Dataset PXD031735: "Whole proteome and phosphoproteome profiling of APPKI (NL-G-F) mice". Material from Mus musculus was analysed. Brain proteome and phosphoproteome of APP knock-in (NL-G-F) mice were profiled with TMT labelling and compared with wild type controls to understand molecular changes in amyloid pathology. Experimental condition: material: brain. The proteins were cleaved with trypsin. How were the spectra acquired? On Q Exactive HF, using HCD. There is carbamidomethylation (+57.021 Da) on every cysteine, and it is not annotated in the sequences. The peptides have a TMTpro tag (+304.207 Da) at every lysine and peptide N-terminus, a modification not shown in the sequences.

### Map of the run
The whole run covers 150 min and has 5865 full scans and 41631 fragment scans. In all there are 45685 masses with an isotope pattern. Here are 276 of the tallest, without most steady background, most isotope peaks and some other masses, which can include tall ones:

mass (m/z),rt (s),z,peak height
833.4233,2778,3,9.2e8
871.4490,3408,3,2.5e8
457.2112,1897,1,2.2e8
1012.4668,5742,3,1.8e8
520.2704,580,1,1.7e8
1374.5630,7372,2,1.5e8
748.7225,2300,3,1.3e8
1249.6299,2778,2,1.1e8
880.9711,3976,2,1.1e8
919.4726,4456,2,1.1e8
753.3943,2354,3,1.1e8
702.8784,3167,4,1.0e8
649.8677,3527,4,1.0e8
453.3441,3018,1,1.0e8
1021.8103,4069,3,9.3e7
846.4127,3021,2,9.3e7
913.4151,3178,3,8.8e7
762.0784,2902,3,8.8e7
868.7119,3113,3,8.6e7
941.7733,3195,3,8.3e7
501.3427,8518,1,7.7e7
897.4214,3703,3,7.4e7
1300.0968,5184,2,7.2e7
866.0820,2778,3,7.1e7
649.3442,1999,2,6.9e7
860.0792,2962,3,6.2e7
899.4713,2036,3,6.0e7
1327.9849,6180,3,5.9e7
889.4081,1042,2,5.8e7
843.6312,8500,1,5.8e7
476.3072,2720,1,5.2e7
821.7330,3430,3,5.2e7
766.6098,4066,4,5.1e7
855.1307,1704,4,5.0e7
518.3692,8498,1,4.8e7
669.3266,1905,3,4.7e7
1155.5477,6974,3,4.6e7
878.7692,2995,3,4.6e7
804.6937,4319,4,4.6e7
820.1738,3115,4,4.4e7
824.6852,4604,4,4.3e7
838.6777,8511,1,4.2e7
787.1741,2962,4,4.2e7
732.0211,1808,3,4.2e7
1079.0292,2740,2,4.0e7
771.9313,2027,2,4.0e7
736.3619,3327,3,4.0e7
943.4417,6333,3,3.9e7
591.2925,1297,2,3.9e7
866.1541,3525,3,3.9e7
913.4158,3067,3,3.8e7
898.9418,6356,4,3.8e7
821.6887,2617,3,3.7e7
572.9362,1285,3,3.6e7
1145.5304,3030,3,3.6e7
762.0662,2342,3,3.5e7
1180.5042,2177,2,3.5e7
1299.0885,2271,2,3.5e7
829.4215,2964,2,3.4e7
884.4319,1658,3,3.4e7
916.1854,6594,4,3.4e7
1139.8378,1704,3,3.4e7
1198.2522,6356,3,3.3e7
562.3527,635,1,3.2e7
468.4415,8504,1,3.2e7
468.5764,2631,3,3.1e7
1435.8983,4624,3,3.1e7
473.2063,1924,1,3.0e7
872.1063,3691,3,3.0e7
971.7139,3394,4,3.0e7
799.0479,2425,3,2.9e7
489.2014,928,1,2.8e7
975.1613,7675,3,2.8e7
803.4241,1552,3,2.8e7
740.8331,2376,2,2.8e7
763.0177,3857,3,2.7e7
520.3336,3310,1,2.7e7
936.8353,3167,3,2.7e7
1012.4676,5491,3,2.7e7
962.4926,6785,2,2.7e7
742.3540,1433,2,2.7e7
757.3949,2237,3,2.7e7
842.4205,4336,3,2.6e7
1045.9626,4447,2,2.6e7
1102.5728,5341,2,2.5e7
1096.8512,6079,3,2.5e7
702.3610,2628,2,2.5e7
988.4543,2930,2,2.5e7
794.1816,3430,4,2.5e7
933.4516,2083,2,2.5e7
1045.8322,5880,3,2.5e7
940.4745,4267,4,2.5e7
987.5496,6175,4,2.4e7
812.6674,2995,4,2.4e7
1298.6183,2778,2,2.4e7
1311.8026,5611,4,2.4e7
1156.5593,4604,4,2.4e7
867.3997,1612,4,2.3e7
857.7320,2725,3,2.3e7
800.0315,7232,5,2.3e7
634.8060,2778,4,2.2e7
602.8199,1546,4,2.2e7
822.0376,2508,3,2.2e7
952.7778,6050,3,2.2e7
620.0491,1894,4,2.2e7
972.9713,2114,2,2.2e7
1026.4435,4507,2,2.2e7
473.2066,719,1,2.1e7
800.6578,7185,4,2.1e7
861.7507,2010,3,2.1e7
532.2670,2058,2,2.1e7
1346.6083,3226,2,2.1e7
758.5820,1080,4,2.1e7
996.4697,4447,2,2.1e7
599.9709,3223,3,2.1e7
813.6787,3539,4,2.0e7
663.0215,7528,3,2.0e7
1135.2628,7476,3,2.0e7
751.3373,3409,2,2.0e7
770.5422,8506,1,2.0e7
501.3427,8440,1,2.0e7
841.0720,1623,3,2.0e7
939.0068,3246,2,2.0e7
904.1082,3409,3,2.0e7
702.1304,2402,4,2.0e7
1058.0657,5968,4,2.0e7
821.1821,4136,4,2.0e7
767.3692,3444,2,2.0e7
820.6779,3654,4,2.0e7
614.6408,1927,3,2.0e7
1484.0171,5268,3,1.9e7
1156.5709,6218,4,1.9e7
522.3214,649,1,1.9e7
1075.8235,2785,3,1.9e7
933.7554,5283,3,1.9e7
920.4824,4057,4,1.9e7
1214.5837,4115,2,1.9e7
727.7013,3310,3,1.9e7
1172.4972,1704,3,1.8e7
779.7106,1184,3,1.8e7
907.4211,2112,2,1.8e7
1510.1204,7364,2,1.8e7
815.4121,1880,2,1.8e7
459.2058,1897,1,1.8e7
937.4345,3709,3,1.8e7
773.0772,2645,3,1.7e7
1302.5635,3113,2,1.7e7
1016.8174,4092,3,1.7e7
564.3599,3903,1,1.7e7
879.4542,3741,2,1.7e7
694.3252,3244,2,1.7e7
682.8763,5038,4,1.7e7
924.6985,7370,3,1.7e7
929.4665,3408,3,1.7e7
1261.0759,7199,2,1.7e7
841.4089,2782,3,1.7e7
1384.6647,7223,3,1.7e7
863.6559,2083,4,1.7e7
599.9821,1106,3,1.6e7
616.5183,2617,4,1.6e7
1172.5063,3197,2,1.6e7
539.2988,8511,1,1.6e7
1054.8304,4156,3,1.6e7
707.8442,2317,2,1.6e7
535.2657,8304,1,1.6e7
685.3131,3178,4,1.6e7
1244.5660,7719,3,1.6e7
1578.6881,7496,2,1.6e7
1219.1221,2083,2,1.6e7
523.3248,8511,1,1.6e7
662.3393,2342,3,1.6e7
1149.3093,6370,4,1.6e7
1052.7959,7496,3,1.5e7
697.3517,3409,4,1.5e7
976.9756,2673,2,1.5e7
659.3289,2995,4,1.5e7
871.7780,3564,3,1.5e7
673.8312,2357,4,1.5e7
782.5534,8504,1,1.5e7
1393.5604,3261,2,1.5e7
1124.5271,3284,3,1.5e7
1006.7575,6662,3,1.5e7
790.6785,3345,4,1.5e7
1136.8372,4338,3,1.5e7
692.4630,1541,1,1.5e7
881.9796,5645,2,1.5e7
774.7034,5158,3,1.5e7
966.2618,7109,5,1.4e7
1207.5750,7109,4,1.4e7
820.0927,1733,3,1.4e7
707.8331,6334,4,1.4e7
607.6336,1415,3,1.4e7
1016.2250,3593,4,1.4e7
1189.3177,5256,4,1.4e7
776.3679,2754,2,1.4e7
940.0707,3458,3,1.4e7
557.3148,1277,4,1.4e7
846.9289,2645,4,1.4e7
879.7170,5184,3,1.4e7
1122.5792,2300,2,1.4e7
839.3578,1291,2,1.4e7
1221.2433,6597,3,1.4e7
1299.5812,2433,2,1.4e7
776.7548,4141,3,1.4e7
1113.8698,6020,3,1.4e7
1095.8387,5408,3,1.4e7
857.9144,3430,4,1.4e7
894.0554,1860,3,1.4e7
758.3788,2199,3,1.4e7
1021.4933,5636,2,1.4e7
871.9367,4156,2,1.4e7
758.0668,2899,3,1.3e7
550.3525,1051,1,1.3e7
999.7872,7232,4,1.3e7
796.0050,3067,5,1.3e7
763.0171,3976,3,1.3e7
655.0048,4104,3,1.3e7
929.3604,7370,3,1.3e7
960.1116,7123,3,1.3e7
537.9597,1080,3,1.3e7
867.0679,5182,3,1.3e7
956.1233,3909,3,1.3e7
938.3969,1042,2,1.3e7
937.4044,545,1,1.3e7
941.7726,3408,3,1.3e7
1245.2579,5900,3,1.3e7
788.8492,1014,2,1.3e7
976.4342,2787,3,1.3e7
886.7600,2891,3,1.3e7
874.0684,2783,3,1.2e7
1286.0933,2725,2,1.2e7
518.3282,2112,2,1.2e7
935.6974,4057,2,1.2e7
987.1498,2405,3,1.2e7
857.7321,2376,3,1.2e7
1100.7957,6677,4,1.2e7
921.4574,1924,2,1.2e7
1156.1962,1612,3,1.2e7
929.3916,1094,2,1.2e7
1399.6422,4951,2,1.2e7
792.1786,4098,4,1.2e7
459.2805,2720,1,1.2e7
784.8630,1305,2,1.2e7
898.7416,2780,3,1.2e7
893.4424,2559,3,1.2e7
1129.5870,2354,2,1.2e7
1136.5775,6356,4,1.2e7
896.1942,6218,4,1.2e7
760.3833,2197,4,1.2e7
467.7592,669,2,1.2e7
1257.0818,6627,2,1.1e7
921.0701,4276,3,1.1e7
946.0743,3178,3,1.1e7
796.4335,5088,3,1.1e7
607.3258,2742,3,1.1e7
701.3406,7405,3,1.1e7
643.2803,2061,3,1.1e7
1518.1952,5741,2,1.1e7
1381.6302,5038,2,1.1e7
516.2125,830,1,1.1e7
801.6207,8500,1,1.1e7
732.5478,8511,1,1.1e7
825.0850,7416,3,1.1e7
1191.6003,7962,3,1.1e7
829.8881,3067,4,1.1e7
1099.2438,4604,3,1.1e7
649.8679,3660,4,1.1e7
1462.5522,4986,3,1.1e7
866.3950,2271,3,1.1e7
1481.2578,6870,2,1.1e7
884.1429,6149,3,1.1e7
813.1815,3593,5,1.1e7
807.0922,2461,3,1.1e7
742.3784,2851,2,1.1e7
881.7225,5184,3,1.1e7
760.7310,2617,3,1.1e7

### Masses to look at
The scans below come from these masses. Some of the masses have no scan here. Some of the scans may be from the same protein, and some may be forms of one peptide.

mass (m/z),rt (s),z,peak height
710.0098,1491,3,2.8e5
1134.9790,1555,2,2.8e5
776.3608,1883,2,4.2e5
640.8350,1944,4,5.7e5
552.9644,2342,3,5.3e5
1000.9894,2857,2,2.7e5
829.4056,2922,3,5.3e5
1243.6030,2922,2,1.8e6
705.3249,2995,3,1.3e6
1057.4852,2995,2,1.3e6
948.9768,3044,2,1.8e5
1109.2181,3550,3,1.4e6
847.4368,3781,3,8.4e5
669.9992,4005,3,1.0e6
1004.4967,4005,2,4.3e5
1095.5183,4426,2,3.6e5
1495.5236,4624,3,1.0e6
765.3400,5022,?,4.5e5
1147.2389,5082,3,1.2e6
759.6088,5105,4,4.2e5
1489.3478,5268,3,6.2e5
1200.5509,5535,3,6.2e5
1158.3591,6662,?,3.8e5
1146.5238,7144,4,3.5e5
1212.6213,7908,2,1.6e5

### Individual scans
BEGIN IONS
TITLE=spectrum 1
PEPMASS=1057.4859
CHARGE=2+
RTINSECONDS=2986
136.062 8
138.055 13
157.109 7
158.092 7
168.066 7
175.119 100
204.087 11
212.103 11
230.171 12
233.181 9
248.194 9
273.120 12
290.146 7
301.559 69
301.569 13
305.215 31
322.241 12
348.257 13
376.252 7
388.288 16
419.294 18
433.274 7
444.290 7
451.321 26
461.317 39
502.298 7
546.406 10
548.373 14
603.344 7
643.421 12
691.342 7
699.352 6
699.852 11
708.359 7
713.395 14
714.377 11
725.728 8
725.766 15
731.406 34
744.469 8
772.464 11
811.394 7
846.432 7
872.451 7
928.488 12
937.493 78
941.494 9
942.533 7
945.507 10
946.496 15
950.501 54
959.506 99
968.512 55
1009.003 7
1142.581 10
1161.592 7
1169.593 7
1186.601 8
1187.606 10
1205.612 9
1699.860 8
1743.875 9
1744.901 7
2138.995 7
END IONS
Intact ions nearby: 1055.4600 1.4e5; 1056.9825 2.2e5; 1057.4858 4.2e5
Peak annotations:
* 175.12 = y(1) +R
* 290.15 = y(2) +D
* 502.30 = y(4) +LV
* 603.34 = y(5) +T
* 731.41 = y(6) +Q
* 846.43 = y(7) +D
* 461.32 = b(1) +R
* 157.11 = y(1)-H2O
* 158.09 = y(1)-NH3
* 273.12 = y(2)-NH3
* 714.38 = y(6)-NH3
* 643.42 = b(3)-H3PO4
* 772.46 = b(4)-H3PO4
* 546.41 = a(2)
* 305.22 = tag ion
Possible sequences:
#1 RIS(+79.97)ETS(+79.97)EDQTLVDR isolated at M+1 (moderate)
#2 RIS(+79.97)ET(+79.97)SEDQTLVDR isolated at M+1 (very low)
#3 RISET(+79.97)S(+79.97)EDQTLVDR isolated at M+1 (very low)

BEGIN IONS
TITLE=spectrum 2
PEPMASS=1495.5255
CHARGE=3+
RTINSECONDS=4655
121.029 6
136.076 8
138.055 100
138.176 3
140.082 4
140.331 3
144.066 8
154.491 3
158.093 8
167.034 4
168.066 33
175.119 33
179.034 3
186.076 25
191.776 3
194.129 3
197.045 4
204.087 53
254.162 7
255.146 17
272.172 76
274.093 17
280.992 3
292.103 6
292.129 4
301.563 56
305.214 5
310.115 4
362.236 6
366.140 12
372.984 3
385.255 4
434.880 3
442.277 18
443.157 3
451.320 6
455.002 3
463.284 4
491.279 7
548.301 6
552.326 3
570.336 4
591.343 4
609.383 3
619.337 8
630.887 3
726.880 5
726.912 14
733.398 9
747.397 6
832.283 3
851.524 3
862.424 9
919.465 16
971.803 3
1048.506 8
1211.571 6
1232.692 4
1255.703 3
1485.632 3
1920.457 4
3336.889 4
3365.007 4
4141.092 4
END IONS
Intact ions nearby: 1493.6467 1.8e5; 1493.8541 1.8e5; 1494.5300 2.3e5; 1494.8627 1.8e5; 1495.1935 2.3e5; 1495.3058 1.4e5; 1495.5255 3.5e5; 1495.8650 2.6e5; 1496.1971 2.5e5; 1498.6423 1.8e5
Peak annotations: none
Possible sequences: not identified

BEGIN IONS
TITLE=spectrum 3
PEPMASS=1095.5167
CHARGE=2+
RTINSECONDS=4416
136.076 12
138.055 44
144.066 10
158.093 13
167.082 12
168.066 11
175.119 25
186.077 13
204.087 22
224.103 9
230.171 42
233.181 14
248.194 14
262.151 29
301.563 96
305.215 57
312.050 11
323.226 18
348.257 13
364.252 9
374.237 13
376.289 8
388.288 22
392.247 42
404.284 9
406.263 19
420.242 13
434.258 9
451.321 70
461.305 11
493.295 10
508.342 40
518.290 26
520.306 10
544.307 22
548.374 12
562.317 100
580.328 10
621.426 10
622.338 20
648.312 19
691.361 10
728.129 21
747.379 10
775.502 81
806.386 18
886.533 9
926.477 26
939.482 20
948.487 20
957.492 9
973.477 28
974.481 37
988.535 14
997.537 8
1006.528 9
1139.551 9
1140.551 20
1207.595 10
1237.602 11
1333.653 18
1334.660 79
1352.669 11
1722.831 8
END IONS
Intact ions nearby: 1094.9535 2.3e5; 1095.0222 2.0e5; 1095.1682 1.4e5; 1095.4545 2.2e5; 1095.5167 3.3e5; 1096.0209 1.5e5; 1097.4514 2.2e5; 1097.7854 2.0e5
Peak annotations:
* 451.32 = y(1) +K
* 508.34 = y(2) +G
* 621.43 = y(3) +L
* 775.50 = y(5) +PG
* 406.26 = b(1) +T
* 622.34 = b(3) +TD
* 886.53 = y(6)-H2O
* 691.36 = b(4)-H3PO4
* 806.39 = b(5)-H3PO4
* 305.22 = tag ion
Possible sequences:
#1 TTDS(+79.97)DT(+79.97)SIEPGLGK isolated at M+1 (low)
#2 TTDS(+79.97)DTS(+79.97)IEPGLGK isolated at M+1 (very low)
#3 TTDSDT(+79.97)S(+79.97)IEPGLGK isolated at M+1 (very low)

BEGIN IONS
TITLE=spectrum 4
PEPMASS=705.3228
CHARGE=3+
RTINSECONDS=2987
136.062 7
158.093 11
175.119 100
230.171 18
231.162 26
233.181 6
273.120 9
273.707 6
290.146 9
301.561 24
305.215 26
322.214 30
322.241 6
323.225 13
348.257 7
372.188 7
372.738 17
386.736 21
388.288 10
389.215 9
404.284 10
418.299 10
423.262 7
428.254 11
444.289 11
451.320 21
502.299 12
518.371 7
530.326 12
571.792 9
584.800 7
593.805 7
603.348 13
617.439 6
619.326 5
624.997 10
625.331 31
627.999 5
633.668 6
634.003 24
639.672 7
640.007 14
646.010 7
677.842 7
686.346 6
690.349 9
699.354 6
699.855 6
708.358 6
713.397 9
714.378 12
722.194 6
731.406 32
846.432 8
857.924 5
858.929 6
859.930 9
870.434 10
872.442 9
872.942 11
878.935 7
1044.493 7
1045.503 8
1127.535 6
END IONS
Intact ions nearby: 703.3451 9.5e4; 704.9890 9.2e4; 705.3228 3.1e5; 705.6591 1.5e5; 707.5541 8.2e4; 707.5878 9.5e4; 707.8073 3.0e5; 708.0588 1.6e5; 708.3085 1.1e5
Peak annotations:
* 175.12 = y(1) +R
* 290.15 = y(2) +D
* 389.22 = y(3) +V
* 502.30 = y(4) +L
* 603.35 = y(5) +T
* 731.41 = y(6) +Q
* 846.43 = y(7) +D
* 231.16 = b(1)^2+ +R
* 870.43 = b(4) +IS(+79.97)E
* 158.09 = y(1)-NH3
* 273.12 = y(2)-NH3
* 372.19 = y(3)-NH3
* 714.38 = y(6)-NH3
* 1044.49 = y(9)-H3PO4
* 322.21 = b(3)-H3PO4^2+
* 386.74 = b(4)-H3PO4^2+
* 713.40 = a(3)
* 305.22 = tag ion
* 1045.50 = y(9)-H3PO4 isotope
Possible sequences:
#1 RIS(+79.97)ETS(+79.97)EDQTLVDR isolated at M+1 (moderate)
#2 RIS(+79.97)ET(+79.97)SEDQTLVDR isolated at M+1 (very low)

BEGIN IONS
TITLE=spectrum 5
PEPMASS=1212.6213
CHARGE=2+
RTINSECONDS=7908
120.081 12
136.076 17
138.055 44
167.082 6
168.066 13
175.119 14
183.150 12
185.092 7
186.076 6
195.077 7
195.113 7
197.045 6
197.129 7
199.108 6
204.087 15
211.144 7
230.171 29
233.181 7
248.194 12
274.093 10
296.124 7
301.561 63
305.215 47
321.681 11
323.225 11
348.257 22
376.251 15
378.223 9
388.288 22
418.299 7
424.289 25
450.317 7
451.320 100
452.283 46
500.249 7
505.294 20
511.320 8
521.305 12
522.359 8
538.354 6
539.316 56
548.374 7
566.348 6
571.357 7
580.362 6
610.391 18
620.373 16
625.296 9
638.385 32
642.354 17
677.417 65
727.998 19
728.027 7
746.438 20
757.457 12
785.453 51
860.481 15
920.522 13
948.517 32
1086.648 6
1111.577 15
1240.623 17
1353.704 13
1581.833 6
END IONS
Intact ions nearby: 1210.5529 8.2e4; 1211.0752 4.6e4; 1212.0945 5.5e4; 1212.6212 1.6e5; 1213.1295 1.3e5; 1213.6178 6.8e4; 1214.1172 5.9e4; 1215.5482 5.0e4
Peak annotations:
* 451.32 = y(1) +K
* 580.36 = y(2) +E
* 677.42 = y(3) +P
* 452.28 = b(1) +F
* 539.32 = b(2) +S
* 638.39 = b(3) +V
* 785.45 = b(4) +F
* 948.52 = b(5) +Y
* 1111.58 = b(6) +Y
* 1240.62 = b(7) +E
* 1353.70 = b(8) +I
* 746.44 = y(4)-H3PO4
* 860.48 = y(5)-H3PO4
* 1086.65 = y(7)-H3PO4
* 521.31 = b(2)-H2O
* 620.37 = b(3)-H2O
* 424.29 = a(1)
* 511.32 = a(2)
* 610.39 = a(3)
* 757.46 = a(4)
* 920.52 = a(5)
* 120.08 = immonium F
* 136.08 = immonium Y
* 305.22 = tag ion
Possible sequences:
#1 FSVFYYEILNS(+79.97)PEK (very high)

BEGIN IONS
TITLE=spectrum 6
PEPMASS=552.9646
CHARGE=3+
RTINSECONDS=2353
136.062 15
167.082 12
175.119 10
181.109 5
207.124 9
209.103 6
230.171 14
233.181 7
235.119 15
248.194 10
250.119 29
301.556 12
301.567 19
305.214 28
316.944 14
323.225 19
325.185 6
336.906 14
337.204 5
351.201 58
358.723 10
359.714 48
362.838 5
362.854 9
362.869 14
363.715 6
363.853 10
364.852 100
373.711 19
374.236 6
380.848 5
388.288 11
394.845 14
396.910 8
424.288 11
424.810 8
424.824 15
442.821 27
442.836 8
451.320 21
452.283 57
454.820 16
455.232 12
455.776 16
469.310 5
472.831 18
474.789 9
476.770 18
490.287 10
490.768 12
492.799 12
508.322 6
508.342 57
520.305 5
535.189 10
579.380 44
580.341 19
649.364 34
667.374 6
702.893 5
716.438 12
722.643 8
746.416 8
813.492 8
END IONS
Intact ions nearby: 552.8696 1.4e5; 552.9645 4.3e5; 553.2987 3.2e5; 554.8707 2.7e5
Peak annotations:
* 451.32 = y(1) +K
* 508.34 = y(2) +G
* 579.38 = y(3) +A
* 716.44 = y(4) +H
* 358.72 = y(4)^2+
* 813.49 = y(5) +P
* 455.78 = y(6)^2+ +P
* 452.28 = b(1) +F
* 580.34 = b(2) +Q
* 490.29 = y(7)-H3PO4^2+
* 649.36 = b(3)-H3PO4
* 746.42 = b(4)-H3PO4
* 490.77 = b(6)-H3PO4^2+
* 424.29 = a(1)
* 520.31 = parent-H3PO4^3+
* 305.21 = tag ion
Possible sequences:
#1 FQS(+79.97)PPHAGK (very high)

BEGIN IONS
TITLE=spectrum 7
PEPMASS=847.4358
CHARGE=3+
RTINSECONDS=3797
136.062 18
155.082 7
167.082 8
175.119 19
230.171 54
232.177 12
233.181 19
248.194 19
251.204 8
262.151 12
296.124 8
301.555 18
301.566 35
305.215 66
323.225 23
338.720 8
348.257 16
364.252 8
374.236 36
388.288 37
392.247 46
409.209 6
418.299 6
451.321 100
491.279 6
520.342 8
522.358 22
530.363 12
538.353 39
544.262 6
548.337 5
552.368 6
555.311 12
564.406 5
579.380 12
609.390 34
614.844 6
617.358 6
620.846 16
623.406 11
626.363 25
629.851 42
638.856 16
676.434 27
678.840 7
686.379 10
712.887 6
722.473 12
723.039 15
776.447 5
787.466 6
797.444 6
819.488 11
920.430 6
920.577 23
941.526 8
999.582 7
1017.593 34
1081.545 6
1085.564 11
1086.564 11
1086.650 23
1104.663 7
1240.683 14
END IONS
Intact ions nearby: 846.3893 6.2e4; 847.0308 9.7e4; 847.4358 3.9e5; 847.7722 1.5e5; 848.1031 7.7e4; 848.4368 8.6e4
Peak annotations:
* 451.32 = y(1) +K
* 538.35 = y(2) +S
* 609.39 = y(3) +A
* 722.47 = y(4) +L
* 920.58 = y(6) +PT
* 392.25 = b(1) +S
* 555.31 = b(2) +Y
* 678.84 = b(6)^2+
* 520.34 = y(2)-H2O
* 1086.65 = y(8)-H3PO4
* 629.85 = b(6)-H3PO4^2+
* 364.25 = a(1)
* 305.22 = tag ion
Possible sequences:
#1 SYS(+79.97)SKDPS(+79.97)PTLASK (low)
#2 SYSS(+79.97)KDPS(+79.97)PTLASK (low)

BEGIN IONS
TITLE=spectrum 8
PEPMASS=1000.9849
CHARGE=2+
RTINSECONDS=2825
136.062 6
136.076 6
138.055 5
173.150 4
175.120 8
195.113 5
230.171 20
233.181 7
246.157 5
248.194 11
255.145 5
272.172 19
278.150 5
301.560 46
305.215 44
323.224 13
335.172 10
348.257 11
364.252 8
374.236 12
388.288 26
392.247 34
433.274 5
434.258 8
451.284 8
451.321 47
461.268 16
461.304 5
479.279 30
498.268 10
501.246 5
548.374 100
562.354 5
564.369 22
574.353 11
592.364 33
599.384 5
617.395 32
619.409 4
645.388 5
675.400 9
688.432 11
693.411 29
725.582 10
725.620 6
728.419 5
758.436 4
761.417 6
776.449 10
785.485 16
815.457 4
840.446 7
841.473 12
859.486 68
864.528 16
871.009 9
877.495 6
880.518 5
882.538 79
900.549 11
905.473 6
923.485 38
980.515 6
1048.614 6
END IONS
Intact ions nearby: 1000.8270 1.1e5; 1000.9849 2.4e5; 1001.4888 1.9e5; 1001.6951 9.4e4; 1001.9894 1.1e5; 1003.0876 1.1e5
Peak annotations:
* 451.32 = y(1) +K
* 548.37 = y(2) +P
* 980.52 = y(6)
* 392.25 = b(1) +S
* 479.28 = b(2) +S
* 592.36 = b(3) +I
* 693.41 = b(4) +T
* 840.45 = b(5) +M(+15.99)
* 617.40 = y(3)-H3PO4
* 688.43 = y(4)-H3PO4
* 785.49 = y(5)-H3PO4
* 882.54 = y(6)-H3PO4
* 461.27 = b(2)-H2O
* 574.35 = b(3)-H2O
* 675.40 = b(4)-H2O
* 776.45 = b(5)-CH4SO
* 923.49 = b(6)-H3PO4
* 364.25 = a(1)
* 451.28 = a(2)
* 564.37 = a(3)
* 195.11 = int PP
* 305.22 = tag ion
Possible sequences:
#1 SSITM(+15.99)T(+79.97)PPAS(+79.97)PK (very high)

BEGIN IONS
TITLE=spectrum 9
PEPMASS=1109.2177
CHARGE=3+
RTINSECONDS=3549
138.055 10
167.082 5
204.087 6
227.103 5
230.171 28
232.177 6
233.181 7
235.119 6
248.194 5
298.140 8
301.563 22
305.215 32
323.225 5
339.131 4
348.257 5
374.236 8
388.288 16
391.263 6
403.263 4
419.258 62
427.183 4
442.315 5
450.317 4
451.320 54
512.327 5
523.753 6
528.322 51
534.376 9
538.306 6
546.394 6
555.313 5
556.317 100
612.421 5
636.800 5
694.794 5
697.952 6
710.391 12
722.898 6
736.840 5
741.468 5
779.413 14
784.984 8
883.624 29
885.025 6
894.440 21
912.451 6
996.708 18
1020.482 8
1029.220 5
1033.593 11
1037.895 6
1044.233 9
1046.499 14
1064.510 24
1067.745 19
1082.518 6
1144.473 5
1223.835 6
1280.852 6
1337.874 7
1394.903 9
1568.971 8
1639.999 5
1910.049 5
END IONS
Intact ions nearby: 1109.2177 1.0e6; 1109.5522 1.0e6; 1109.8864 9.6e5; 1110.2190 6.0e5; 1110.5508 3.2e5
Peak annotations:
* 451.32 = y(1) +K
* 883.62 = y(2) +K
* 442.32 = y(2)^2+
* 996.71 = y(3) +L
* 1067.75 = y(4) +A
* 534.38 = y(4)^2+
* 1223.84 = y(6) +GV
* 612.42 = y(6)^2+
* 1280.85 = y(7) +G
* 1337.87 = y(8) +G
* 1394.90 = y(9) +G
* 697.95 = y(9)^2+
* 741.47 = y(10)^2+ +S
* 1568.97 = y(11) +S
* 784.98 = y(11)^2+
* 1640.00 = y(12) +A
* 885.03 = y(13)^2+ +E
* 1033.59 = y(16)^2+ +PEA
* 419.26 = b(1) +N
* 556.32 = b(2) +H
* 710.39 = b(4) +PG
* 912.45 = b(6) +SD
* 538.31 = b(2)-H2O
* 779.41 = b(5)-H2O
* 894.44 = b(6)-H2O
* 694.79 = b(10)-H3PO4^2+
* 391.26 = a(1)
* 528.32 = a(2)
* 227.10 = int PE
* 235.12 = int HP
* 298.14 = int PEA
* 427.18 = int PEAE
* 546.39 = int LK
* 305.22 = tag ion
Possible sequences:
#1 NHPGSDT(+79.97)S(+79.97)PEAEASSGGGGVALKK (moderate)
#2 NHPGS(+79.97)DTS(+79.97)PEAEASSGGGGVALKK (very low)

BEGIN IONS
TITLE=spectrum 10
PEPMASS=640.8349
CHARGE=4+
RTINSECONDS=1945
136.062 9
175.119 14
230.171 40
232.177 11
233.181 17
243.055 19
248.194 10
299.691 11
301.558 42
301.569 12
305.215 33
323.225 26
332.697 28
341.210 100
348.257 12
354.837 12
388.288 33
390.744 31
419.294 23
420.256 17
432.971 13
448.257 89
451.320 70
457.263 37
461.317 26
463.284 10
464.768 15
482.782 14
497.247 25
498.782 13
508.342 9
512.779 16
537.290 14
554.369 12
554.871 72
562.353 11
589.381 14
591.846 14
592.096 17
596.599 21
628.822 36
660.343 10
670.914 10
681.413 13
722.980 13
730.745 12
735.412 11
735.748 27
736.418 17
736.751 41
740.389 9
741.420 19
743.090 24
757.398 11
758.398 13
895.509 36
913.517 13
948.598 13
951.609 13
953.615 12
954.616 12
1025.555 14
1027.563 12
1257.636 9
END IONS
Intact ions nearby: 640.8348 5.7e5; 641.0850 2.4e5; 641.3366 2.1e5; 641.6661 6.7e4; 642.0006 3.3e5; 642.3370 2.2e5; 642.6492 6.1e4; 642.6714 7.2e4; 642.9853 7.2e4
Peak annotations:
* 451.32 = y(1) +K
* 554.87 = y(4)^2+ +PQK
* 461.32 = b(1) +R
* 299.69 = b(2)^2+ +H
* 497.25 = b(5)^2+ +T(+79.97)VD
* 589.38 = y(5)-H3PO4^2+
* 670.91 = y(6)-H3PO4^2+
* 681.41 = b(3)-H3PO4
* 341.21 = b(3)-H3PO4^2+
* 390.74 = b(4)-H3PO4^2+
* 895.51 = b(5)-H3PO4
* 448.26 = b(5)-H3PO4^2+
* 512.78 = b(6)-H3PO4^2+
* 305.22 = tag ion
Possible sequences:
#1 RHT(+79.97)VDEYS(+79.97)PQKK (very high)

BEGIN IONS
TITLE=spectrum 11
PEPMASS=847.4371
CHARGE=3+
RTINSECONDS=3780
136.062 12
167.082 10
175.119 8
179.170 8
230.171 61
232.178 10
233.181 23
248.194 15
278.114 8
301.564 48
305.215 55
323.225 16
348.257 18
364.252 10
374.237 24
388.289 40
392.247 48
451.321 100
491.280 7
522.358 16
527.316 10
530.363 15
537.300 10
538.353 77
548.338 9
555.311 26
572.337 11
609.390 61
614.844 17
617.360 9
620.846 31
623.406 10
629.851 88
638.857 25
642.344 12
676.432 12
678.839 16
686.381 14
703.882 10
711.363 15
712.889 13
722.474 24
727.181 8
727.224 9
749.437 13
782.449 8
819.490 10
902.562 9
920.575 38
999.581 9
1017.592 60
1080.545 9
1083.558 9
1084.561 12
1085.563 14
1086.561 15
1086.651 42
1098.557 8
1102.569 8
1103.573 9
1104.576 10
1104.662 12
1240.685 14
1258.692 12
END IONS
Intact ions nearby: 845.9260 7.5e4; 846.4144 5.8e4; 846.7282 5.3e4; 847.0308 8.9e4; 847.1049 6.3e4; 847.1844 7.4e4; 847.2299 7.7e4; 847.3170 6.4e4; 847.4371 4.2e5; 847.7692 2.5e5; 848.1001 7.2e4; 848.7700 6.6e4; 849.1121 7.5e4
Peak annotations:
* 451.32 = y(1) +K
* 538.35 = y(2) +S
* 609.39 = y(3) +A
* 722.47 = y(4) +L
* 920.58 = y(6) +PT
* 392.25 = b(1) +S
* 555.31 = b(2) +Y
* 642.34 = b(3) +S
* 678.84 = b(6)^2+ +S(+79.97)KD
* 902.56 = y(6)-H2O
* 1086.65 = y(8)-H3PO4
* 537.30 = b(2)-H2O
* 711.36 = b(4)-H3PO4
* 572.34 = b(5)-H3PO4^2+
* 1258.69 = b(6)-H3PO4
* 629.85 = b(6)-H3PO4^2+
* 364.25 = a(1)
* 527.32 = a(2)
* 548.34 = int KD
* 305.22 = tag ion
Possible sequences:
#1 SYSS(+79.97)KDPS(+79.97)PTLASK (high)

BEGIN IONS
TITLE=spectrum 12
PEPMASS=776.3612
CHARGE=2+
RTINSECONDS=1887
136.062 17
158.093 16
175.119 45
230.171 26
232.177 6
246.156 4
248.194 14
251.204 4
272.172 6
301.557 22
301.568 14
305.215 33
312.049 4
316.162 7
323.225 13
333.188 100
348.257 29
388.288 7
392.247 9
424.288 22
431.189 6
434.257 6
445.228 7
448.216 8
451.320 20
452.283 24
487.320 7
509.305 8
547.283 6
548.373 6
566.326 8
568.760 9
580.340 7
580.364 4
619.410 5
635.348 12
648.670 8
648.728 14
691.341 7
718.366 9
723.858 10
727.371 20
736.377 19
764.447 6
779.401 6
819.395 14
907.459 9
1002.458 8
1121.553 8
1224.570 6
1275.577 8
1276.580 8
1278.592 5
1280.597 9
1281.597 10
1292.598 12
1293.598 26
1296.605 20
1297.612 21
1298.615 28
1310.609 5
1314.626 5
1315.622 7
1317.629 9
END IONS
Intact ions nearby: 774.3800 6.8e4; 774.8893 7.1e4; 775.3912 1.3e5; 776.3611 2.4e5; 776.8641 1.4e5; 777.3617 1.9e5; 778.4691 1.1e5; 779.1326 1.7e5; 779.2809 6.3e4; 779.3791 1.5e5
Peak annotations:
* 175.12 = y(1) +R
* 246.16 = y(2) +A
* 333.19 = y(3) +S
* 448.22 = y(4) +D
* 547.28 = y(5) +V
* 819.40 = y(8) +GSQ
* 452.28 = b(1) +F
* 509.31 = b(2) +G
* 566.33 = b(3) +G
* 158.09 = y(1)-NH3
* 316.16 = y(3)-NH3
* 431.19 = y(4)-NH3
* 1002.46 = y(11)-H3PO4
* 635.35 = b(4)-H3PO4
* 779.40 = b(6)-H3PO4
* 907.46 = b(7)-H3PO4
* 1121.55 = b(9)-H3PO4
* 424.29 = a(1)
* 727.37 = parent-H3PO4^2+
* 305.22 = tag ion
Possible sequences:
#1 FGGS(+79.97)GSQVDSAR (high)

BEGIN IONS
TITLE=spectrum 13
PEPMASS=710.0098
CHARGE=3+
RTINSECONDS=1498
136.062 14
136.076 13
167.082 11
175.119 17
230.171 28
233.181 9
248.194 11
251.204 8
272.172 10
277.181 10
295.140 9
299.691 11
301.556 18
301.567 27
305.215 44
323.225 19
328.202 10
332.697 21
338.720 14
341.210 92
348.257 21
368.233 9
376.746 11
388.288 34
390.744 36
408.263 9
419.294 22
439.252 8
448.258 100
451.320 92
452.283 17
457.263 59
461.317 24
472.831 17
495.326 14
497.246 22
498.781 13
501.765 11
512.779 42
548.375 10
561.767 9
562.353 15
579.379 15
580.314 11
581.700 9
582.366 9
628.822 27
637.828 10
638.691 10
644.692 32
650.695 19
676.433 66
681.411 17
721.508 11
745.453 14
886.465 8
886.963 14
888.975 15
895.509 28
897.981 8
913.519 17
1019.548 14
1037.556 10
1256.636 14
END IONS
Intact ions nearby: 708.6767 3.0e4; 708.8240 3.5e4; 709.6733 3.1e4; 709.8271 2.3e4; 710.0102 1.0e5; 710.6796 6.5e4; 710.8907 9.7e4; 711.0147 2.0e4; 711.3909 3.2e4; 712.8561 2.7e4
Against scan 10, this peptide measures about 432.30 Da lighter. The peaks in common include scan 10's b(1), b(2)^2+, b(5)^2+ and y(1). Shifted by that mass, divided by the ion's charge: scan 10's y(4)^2+ to 338.72 (y(3)^2+ here).
Peak annotations:
* 451.32 = y(1) +K
* 579.38 = y(2) +Q
* 676.43 = y(3) +P
* 338.72 = y(3)^2+
* 461.32 = b(1) +R
* 299.69 = b(2)^2+ +H
* 497.25 = b(5)^2+ +T(+79.97)VD
* 561.77 = b(6)^2+ +E
* 562.35 = y(2)-NH3
* 745.45 = y(4)-H3PO4
* 1037.56 = y(6)-H3PO4
* 681.41 = b(3)-H3PO4
* 341.21 = b(3)-H3PO4^2+
* 390.74 = b(4)-H3PO4^2+
* 895.51 = b(5)-H3PO4
* 448.26 = b(5)-H3PO4^2+
* 512.78 = b(6)-H3PO4^2+
* 136.08 = immonium Y
* 305.22 = tag ion
Possible sequences:
#1 RHT(+79.97)VDEYS(+79.97)PQK (very high)

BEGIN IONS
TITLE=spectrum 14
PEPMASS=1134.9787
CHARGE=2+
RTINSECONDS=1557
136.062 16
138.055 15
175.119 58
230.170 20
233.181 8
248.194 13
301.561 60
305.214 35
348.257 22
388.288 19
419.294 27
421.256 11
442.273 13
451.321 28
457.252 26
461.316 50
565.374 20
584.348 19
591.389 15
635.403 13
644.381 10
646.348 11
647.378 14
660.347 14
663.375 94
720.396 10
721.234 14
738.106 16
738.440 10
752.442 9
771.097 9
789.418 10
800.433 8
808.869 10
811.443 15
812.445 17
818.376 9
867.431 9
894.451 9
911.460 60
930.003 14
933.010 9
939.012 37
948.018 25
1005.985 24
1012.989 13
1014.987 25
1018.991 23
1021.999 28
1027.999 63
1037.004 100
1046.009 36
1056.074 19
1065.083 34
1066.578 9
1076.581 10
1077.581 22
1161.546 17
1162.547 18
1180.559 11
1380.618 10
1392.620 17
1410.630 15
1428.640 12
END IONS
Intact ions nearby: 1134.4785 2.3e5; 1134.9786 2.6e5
Peak annotations:
* 175.12 = y(1) +R
* 421.26 = y(3) +FV
* 911.46 = y(8)
* 461.32 = b(1) +R
* 663.38 = b(3) +SD
* 720.40 = b(4) +G
* 646.35 = b(3)-NH3
* 789.42 = b(5)-H3PO4
* 305.21 = tag ion
Possible sequences:
#1 RSDGS(+79.97)TSS(+79.97)DTTSNSFVR isolated at M+1 (very low)
#2 RSDGS(+79.97)TS(+79.97)SDTTSNSFVR isolated at M+1 (very low)
#3 RSDGS(+79.97)T(+79.97)SSDTTSNSFVR isolated at M+1 (very low)
#4 RSDGSTS(+79.97)S(+79.97)DTTSNSFVR isolated at M+1 (very low)

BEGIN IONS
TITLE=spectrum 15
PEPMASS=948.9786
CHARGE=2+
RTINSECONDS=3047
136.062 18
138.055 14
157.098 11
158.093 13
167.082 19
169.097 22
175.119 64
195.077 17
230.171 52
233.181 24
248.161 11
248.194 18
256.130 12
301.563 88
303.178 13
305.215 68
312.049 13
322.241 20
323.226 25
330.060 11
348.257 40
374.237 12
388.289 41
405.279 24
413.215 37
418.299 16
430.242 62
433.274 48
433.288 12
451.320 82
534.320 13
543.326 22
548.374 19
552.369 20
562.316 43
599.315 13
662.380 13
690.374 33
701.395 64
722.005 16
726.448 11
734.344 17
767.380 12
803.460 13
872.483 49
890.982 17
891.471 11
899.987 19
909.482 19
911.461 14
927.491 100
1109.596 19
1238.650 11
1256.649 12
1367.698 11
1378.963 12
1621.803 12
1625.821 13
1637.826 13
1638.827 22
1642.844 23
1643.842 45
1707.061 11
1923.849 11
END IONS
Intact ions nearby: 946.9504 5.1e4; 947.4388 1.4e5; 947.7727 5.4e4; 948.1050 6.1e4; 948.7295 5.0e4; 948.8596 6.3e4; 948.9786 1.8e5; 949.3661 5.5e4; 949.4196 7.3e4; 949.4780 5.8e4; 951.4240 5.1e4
Peak annotations:
* 175.12 = y(1) +R
* 430.24 = y(4) +PAS
* 543.33 = y(5) +L
* 701.40 = y(7) +GT
* 927.49 = y(9) +PE
* 433.27 = b(1) +Q
* 562.32 = b(2) +E
* 690.37 = b(3) +Q
* 803.46 = b(4) +L
* 158.09 = y(1)-NH3
* 413.22 = y(4)-NH3
* 909.48 = y(9)-H2O
* 1109.60 = y(11)-H3PO4
* 872.48 = b(5)-H3PO4
* 1256.65 = b(9)-H3PO4
* 405.28 = a(1)
* 534.32 = a(2)
* 662.38 = a(3)
* 899.99 = parent-H3PO4^2+
* 169.10 = int PA
* 256.13 = int PAS
* 305.22 = tag ion
Possible sequences:
#1 QEQLS(+79.97)PEGTLPASR (very high)

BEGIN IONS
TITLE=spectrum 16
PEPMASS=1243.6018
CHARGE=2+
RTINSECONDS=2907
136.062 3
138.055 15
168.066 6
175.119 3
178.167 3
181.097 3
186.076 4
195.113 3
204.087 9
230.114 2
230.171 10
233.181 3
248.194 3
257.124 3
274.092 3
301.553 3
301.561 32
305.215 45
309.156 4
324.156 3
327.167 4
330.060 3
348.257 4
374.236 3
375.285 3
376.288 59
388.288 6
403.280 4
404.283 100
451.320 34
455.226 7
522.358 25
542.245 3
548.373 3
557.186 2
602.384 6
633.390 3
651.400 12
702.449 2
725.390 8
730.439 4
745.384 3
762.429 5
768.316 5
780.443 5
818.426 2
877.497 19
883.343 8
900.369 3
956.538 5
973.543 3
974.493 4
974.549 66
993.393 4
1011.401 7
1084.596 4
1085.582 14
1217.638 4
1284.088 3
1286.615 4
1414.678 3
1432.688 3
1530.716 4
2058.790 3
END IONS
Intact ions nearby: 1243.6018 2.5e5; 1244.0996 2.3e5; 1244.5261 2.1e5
Peak annotations:
* 451.32 = y(1) +K
* 522.36 = y(2) +A
* 651.40 = y(3) +E
* 780.44 = y(4) +E
* 877.50 = y(5) +P
* 974.55 = y(6) +P
* 1217.64 = y(8) +DQ
* 404.28 = b(1) +V
* 602.38 = b(3) +PT
* 730.44 = b(4) +Q
* 633.39 = y(3)-H2O
* 762.43 = y(4)-H2O
* 956.54 = y(6)-H2O
* 1084.60 = y(7)-H2O
* 1085.58 = y(7)-NH3
* 1530.72 = y(11)-H3PO4
* 1286.62 = b(9)-H3PO4
* 1414.68 = b(10)-H3PO4
* 376.29 = a(1)
* 702.45 = a(4)
* 195.11 = int PP
* 230.11 = int TQ
* 257.12 = int QQ
* 309.16 = int PTQ-H2O
* 324.16 = int PPE
* 327.17 = int PTQ
* 455.23 = int PTQQ
* 305.22 = tag ion
Possible sequences:
#1 VPTQQS(+79.97)EDDQPPEEAK (very high)

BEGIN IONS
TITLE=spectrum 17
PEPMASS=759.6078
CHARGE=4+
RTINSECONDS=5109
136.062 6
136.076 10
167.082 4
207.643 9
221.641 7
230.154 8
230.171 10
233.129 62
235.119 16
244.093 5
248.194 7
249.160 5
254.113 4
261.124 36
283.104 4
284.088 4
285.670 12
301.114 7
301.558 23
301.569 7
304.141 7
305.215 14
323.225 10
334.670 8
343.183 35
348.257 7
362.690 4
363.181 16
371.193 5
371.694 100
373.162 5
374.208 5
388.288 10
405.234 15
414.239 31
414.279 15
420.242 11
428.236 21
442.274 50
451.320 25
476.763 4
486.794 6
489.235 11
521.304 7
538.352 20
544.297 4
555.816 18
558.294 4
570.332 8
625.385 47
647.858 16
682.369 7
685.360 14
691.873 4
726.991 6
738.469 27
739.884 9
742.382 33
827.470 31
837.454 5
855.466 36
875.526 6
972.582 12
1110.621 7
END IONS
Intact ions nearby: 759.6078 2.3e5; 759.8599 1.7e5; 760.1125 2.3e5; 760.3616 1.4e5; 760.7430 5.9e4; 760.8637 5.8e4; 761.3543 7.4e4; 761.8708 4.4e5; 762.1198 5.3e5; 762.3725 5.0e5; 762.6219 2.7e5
Peak annotations:
* 451.32 = y(1) +K
* 538.35 = y(2) +S
* 625.39 = y(3) +S
* 738.47 = y(4) +L
* 875.53 = y(5) +H
* 972.58 = y(6) +P
* 486.79 = y(6)^2+
* 442.27 = b(1) +H
* 221.64 = b(1)^2+
* 570.33 = b(2) +Q
* 285.67 = b(2)^2+
* 685.36 = b(3) +D
* 343.18 = b(3)^2+
* 742.38 = b(4) +G
* 371.69 = b(4)^2+
* 855.47 = b(5) +L
* 428.24 = b(5)^2+
* 476.76 = b(6)^2+ +P
* 558.29 = b(7)^2+ +Y
* 521.30 = y(7)-H3PO4^2+
* 334.67 = b(3)-NH3^2+
* 362.69 = b(4)-H2O^2+
* 363.18 = b(4)-NH3^2+
* 837.45 = b(5)-H2O
* 414.28 = a(1)
* 827.47 = a(5)
* 233.13 = int PY-CO
* 235.12 = int PH
* 244.09 = int QD
* 261.12 = int PY
* 301.11 = int QDG
* 374.21 = int LPY
* 489.24 = int PYID
* 136.08 = immonium Y
* 305.22 = tag ion
Possible sequences:
#1 HQDGLPYIDDS(+79.97)PSSS(+79.97)PHLSSK (low)
#2 HQDGLPYIDDSPSS(+79.97)S(+79.97)PHLSSK (very low)
#3 HQDGLPYIDDSPS(+79.97)SS(+79.97)PHLSSK (very low)

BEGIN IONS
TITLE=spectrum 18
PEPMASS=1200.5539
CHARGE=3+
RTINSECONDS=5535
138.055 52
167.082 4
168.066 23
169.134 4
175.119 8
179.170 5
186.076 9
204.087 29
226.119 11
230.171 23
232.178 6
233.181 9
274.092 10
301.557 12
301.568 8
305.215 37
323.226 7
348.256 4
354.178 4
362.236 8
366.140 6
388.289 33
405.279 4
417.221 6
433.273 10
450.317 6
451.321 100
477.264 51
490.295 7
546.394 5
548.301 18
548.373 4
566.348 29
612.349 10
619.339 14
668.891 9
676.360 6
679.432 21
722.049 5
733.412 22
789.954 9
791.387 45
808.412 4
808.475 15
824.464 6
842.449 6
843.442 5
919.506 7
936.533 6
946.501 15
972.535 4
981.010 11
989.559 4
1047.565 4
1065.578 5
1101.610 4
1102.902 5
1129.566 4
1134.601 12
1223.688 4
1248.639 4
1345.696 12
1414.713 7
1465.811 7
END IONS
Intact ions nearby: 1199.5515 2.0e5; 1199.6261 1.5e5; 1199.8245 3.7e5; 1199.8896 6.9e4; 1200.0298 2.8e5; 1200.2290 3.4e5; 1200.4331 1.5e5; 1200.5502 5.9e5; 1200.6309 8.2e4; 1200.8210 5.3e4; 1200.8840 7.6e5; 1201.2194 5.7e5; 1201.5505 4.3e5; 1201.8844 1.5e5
Peak annotations:
* 451.32 = y(1) +K
* 566.35 = y(2) +D
* 679.43 = y(3) +L
* 808.48 = y(4) +E
* 936.53 = y(5) +Q
* 1065.58 = y(6) +E
* 362.24 = b(1) +G
* 477.26 = b(2) +D
* 548.30 = b(3) +A
* 619.34 = b(4) +A
* 676.36 = b(5) +G
* 791.39 = b(6) +D
* 1223.69 = b(7) +K
* 612.35 = b(7)^2+
* 668.89 = b(8)^2+ +L
* 1465.81 = b(9) +E
* 733.41 = b(9)^2+
* 789.95 = b(10)^2+ +L
* 919.51 = y(5)-NH3
* 1047.57 = y(6)-H2O
* 1134.60 = y(7)-H3PO4
* 1248.64 = y(8)-H3PO4
* 1345.70 = y(9)-H3PO4
* 824.46 = b(11)-H3PO4^2+
* 946.50 = b(13)-H3PO4^2+
* 546.39 = int KL
* 305.22 = tag ion
Possible sequences:
#1 GDAAGDKLELS(+79.97)EDS(+79.97)PNS(+79.97)EQELDK (very high)

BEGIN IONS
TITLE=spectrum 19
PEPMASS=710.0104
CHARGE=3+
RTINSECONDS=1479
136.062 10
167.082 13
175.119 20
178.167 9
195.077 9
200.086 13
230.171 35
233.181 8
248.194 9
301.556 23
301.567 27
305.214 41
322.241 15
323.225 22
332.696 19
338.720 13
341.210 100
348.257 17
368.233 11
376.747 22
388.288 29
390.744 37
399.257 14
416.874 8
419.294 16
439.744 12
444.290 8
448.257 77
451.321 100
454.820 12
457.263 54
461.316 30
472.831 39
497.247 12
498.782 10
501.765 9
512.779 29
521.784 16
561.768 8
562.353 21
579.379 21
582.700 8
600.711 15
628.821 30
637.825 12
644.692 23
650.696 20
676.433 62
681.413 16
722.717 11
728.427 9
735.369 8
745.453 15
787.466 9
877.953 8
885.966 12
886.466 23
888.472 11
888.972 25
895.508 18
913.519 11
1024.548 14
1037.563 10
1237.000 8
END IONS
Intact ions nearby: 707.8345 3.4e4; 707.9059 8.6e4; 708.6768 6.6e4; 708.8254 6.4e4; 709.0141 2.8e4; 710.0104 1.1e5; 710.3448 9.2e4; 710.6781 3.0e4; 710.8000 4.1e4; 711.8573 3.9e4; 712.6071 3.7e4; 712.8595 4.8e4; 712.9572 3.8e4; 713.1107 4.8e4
The same precursor as scan 13 and at about the same time. The peaks in common include scan 13's b(1), b(5)^2+, b(6)^2+, y(1), y(2), y(3) and y(3)^2+.
Peak annotations:
* 451.32 = y(1) +K
* 579.38 = y(2) +Q
* 676.43 = y(3) +P
* 338.72 = y(3)^2+
* 461.32 = b(1) +R
* 497.25 = b(5)^2+
* 561.77 = b(6)^2+ +E
* 562.35 = y(2)-NH3
* 745.45 = y(4)-H3PO4
* 1037.56 = y(6)-H3PO4
* 681.41 = b(3)-H3PO4
* 341.21 = b(3)-H3PO4^2+
* 390.74 = b(4)-H3PO4^2+
* 895.51 = b(5)-H3PO4
* 448.26 = b(5)-H3PO4^2+
* 1024.55 = b(6)-H3PO4
* 512.78 = b(6)-H3PO4^2+
* 305.21 = tag ion
Possible sequences:
#1 RHT(+79.97)VDEYS(+79.97)PQK (very high)

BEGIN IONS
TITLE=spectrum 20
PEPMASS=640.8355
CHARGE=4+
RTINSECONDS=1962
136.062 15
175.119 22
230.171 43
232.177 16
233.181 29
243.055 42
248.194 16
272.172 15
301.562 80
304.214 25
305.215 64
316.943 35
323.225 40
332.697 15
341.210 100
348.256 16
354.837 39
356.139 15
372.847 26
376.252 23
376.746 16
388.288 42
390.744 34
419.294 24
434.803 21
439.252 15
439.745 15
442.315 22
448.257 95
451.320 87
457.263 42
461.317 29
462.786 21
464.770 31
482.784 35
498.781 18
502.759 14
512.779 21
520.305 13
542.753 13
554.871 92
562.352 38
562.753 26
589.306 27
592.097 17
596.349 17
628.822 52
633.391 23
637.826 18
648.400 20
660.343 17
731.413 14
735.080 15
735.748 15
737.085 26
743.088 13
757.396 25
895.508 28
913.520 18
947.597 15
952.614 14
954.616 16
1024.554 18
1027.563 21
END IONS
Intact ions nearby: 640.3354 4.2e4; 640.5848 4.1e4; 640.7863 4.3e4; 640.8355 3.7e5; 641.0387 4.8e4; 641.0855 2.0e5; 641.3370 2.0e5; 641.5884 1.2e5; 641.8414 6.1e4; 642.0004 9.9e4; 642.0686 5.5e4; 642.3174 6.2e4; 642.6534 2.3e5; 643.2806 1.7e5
The same precursor as scan 10 and at about the same time. The peaks in common include scan 10's b(1), y(1) and y(4)^2+.
Peak annotations:
* 451.32 = y(1) +K
* 442.32 = y(2)^2+ +K
* 554.87 = y(4)^2+ +PQ
* 461.32 = b(1) +R
* 341.21 = b(3)-H3PO4^2+
* 390.74 = b(4)-H3PO4^2+
* 895.51 = b(5)-H3PO4
* 448.26 = b(5)-H3PO4^2+
* 1024.55 = b(6)-H3PO4
* 512.78 = b(6)-H3PO4^2+
* 305.22 = tag ion
Possible sequences:
#1 RHT(+79.97)VDEYS(+79.97)PQKK (high)
#2 RHT(+79.97)VDEY(+79.97)SPQKK (very low)

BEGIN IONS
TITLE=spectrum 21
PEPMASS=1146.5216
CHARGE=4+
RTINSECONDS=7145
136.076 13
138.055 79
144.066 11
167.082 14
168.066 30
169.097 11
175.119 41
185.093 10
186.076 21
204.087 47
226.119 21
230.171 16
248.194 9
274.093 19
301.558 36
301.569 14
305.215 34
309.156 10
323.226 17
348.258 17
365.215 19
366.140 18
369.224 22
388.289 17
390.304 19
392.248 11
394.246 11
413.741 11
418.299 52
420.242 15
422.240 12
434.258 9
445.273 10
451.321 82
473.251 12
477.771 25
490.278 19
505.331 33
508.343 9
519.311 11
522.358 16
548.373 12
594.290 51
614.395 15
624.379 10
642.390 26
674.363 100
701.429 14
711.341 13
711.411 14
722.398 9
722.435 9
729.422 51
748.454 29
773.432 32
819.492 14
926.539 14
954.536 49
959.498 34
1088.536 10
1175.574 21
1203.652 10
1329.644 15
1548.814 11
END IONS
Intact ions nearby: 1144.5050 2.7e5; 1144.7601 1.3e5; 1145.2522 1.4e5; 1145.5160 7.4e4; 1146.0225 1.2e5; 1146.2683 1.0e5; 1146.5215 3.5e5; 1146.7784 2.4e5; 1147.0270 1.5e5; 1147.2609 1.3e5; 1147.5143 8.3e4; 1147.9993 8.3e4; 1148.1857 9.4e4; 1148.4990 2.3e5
Peak annotations:
* 175.12 = y(1) +R
* 490.28 = y(4) +PFA
* 674.36 = y(6) +PS
* 773.43 = y(7) +V
* 959.50 = y(9) +GE
* 1088.54 = y(10) +E
* 1175.57 = y(11) +S
* 418.30 = b(1) +L
* 505.33 = b(2) +S
* 642.39 = b(3) +H
* 729.42 = b(4) +S
* 365.22 = b(4)^2+
* 413.74 = b(5)^2+ +P
* 954.54 = b(6) +Q
* 477.77 = b(6)^2+
* 473.25 = y(4)-NH3
* 1329.64 = y(13)-CH4SO
* 624.38 = b(3)-H2O
* 711.41 = b(4)-H2O
* 390.30 = a(1)
* 614.40 = a(3)
* 701.43 = a(4)
* 926.54 = a(6)
* 167.08 = int SP-H2O
* 185.09 = int SP
* 226.12 = int PQ
* 309.16 = int PPN
* 422.24 = int PPNL
* 594.29 = int PPNLGD
* 305.22 = tag ion
Possible sequences:
#1 LSHSPQPPNLGDPVEHLS(+79.97)ETSGDS(+79.97)LEAM(+15.99)SEGEVPSPFAR isolated at M+2 (very low)
#2 LSHSPQPPNLGDPVEHLS(+79.97)ETS(+79.97)GDSLEAM(+15.99)SEGEVPSPFAR isolated at M+2 (very low)
#3 LSHSPQPPNLGDPVEHLSETS(+79.97)GDS(+79.97)LEAM(+15.99)SEGEVPSPFAR isolated at M+2 (very low)
#4 LSHSPQPPNLGDPVEHLS(+79.97)ET(+79.97)SGDSLEAM(+15.99)SEGEVPSPFAR isolated at M+2 (very low)

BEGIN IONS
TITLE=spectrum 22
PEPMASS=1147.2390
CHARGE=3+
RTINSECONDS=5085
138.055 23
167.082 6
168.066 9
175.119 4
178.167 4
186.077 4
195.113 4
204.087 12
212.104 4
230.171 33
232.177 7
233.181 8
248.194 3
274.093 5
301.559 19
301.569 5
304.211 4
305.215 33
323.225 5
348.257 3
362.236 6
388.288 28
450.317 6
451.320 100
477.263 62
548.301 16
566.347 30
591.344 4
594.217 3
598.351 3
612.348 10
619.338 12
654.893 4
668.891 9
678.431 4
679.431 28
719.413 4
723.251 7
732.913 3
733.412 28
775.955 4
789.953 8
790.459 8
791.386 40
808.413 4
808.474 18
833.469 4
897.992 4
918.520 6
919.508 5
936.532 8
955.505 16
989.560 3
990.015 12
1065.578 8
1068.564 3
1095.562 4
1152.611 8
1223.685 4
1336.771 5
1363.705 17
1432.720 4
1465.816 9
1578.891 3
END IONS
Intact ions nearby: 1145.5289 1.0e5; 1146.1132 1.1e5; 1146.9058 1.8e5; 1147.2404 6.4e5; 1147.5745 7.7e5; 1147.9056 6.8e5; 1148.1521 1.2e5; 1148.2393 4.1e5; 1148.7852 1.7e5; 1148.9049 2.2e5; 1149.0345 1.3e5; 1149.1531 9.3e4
Against scan 18, this peptide measures about 159.94 Da lighter. Recurring here: that scan's b(9)^2+, b(10)^2+, y(1), y(2), y(3), y(4), y(5) and y(6).
Peak annotations:
* 451.32 = y(1) +K
* 566.35 = y(2) +D
* 679.43 = y(3) +L
* 808.47 = y(4) +E
* 936.53 = y(5) +Q
* 1065.58 = y(6) +E
* 1152.61 = y(7) +S
* 1363.71 = y(9) +PN
* 362.24 = b(1) +G
* 477.26 = b(2) +D
* 548.30 = b(3) +A
* 619.34 = b(4) +A
* 791.39 = b(6) +GD
* 1223.69 = b(7) +K
* 612.35 = b(7)^2+
* 1336.77 = b(8) +L
* 668.89 = b(8)^2+
* 1465.82 = b(9) +E
* 733.41 = b(9)^2+
* 1578.89 = b(10) +L
* 789.95 = b(10)^2+
* 833.47 = b(11)^2+ +S
* 897.99 = b(12)^2+ +E
* 955.51 = b(13)^2+ +D
* 790.46 = y(4)-H2O
* 918.52 = y(5)-H2O
* 919.51 = y(5)-NH3
* 1432.72 = y(10)-H3PO4
* 990.02 = b(14)-H3PO4^2+
* 1095.56 = b(16)-H3PO4^2+
* 591.34 = a(4)
* 212.10 = int PN
* 305.22 = tag ion
Possible sequences:
#1 GDAAGDKLELSEDS(+79.97)PNSEQELDK (very high)

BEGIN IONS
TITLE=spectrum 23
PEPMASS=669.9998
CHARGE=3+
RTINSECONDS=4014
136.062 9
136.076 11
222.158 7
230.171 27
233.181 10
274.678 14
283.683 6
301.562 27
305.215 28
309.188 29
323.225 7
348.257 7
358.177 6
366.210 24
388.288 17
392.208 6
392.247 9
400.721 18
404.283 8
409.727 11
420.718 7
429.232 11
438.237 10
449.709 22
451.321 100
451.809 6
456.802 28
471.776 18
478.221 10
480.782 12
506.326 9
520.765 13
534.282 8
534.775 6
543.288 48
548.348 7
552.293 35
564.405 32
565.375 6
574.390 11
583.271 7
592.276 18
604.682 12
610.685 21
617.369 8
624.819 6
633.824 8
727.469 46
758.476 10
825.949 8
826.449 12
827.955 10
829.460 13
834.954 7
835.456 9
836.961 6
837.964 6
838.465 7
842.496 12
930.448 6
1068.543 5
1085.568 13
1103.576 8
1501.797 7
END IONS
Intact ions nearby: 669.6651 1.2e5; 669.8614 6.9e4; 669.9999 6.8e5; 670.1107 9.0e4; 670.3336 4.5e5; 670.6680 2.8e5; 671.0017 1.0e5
Peak annotations:
* 451.32 = y(1) +K
* 564.41 = y(2) +I
* 727.47 = y(3) +Y
* 842.50 = y(4) +D
* 392.25 = b(1) +S
* 548.35 = b(2) +R
* 274.68 = b(2)^2+
* 358.18 = b(3)^2+ +S(+79.97)
* 617.37 = b(3)-H3PO4
* 309.19 = b(3)-H3PO4^2+
* 366.21 = b(4)-H3PO4^2+
* 449.71 = b(5)-H3PO4^2+
* 478.22 = b(6)-H3PO4^2+
* 592.28 = b(8)-H3PO4^2+
* 136.08 = immonium Y
* 305.22 = tag ion
Possible sequences:
#1 SRS(+79.97)NS(+79.97)GLDYIK (very high)

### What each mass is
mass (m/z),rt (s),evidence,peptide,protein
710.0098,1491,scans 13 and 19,RHT(+79.97)VDEYS(+79.97)PQK,Rapgef5
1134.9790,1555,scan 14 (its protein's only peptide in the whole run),RSDGS(+79.97)TSS(+79.97)DTTSNSFVR isolated at M+1 (only a guess),"Cacnb1, if the peptide is right (rests on one peptide)"
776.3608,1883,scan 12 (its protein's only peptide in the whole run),FGGS(+79.97)GSQVDSAR,Psmd2 (rests on one peptide)
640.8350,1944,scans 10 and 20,RHT(+79.97)VDEYS(+79.97)PQKK,Rapgef5
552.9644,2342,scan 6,FQS(+79.97)PPHAGK,Skt
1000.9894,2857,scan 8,SSITM(+15.99)T(+79.97)PPAS(+79.97)PK,Ank3
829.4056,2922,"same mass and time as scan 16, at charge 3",VPTQQS(+79.97)EDDQPPEEAK,Ank3
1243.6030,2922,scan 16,VPTQQS(+79.97)EDDQPPEEAK,Ank3
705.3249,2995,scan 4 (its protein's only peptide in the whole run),RIS(+79.97)ETS(+79.97)EDQTLVDR isolated at M+1 (site uncertain),Hrh1 (rests on one peptide)
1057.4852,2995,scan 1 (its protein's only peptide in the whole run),RIS(+79.97)ETS(+79.97)EDQTLVDR isolated at M+1 (site uncertain),Hrh1 (rests on one peptide)
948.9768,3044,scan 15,QEQLS(+79.97)PEGTLPASR,Skt
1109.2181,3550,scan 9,NHPGSDT(+79.97)S(+79.97)PEAEASSGGGGVALKK (site uncertain),Slc7a8
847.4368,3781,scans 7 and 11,SYSS(+79.97)KDPS(+79.97)PTLASK,Sipa1l1
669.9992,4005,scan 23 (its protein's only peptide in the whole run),SRS(+79.97)NS(+79.97)GLDYIK,Hrh1 (rests on one peptide)
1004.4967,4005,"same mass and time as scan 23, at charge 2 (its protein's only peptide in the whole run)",SRS(+79.97)NS(+79.97)GLDYIK,Hrh1 (rests on one peptide)
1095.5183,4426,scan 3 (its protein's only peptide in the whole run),TTDS(+79.97)DT(+79.97)SIEPGLGK isolated at M+1 (site uncertain),Hrh1 (rests on one peptide)
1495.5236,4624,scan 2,no label,-
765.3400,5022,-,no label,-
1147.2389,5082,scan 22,GDAAGDKLELSEDS(+79.97)PNSEQELDK,Skt
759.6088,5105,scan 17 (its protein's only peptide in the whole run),HQDGLPYIDDS(+79.97)PSSS(+79.97)PHLSSK (site uncertain),Bcr (rests on one peptide)
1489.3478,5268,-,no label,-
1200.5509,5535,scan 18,GDAAGDKLELS(+79.97)EDS(+79.97)PNS(+79.97)EQELDK,Skt
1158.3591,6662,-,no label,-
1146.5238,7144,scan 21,LSHSPQPPNLGDPVEHLS(+79.97)ETSGDS(+79.97)LEAM(+15.99)SEGEVPSPFAR isolated at M+2 (only a guess),"Skt, if the peptide is right"
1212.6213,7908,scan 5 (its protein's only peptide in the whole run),FSVFYYEILNS(+79.97)PEK,Ywhaz (or a close relative) (rests on one peptide)

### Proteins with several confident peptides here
- Scans 1, 3, 4 and 23: 3 peptides of Histamine H1 receptor (Hrh1, P70174). These scans cover residues 342-355, 361-374 and 379-389 of its 488 residues.
- Scans 6, 15, 18 and 22: 3 peptides of Sickle tail protein (Skt, A2AQ25). These scans cover residues 1022-1044, 1643-1656 and 1866-1874 of its 1946 residues. Scan 21 may belong here too.
- Scans 8 and 16: 2 peptides of 480-kDa ankyrinG (Ank3, W6PPR4). These scans cover residues 1636-1647 and 2667-2682 of its 4332 residues.
- Scans 10, 13, 19 and 20: 2 peptides of Rap guanine nucleotide exchange factor 5 (Rapgef5, Q8C0Q9). These scans cover residues 438-449 of its 814 residues.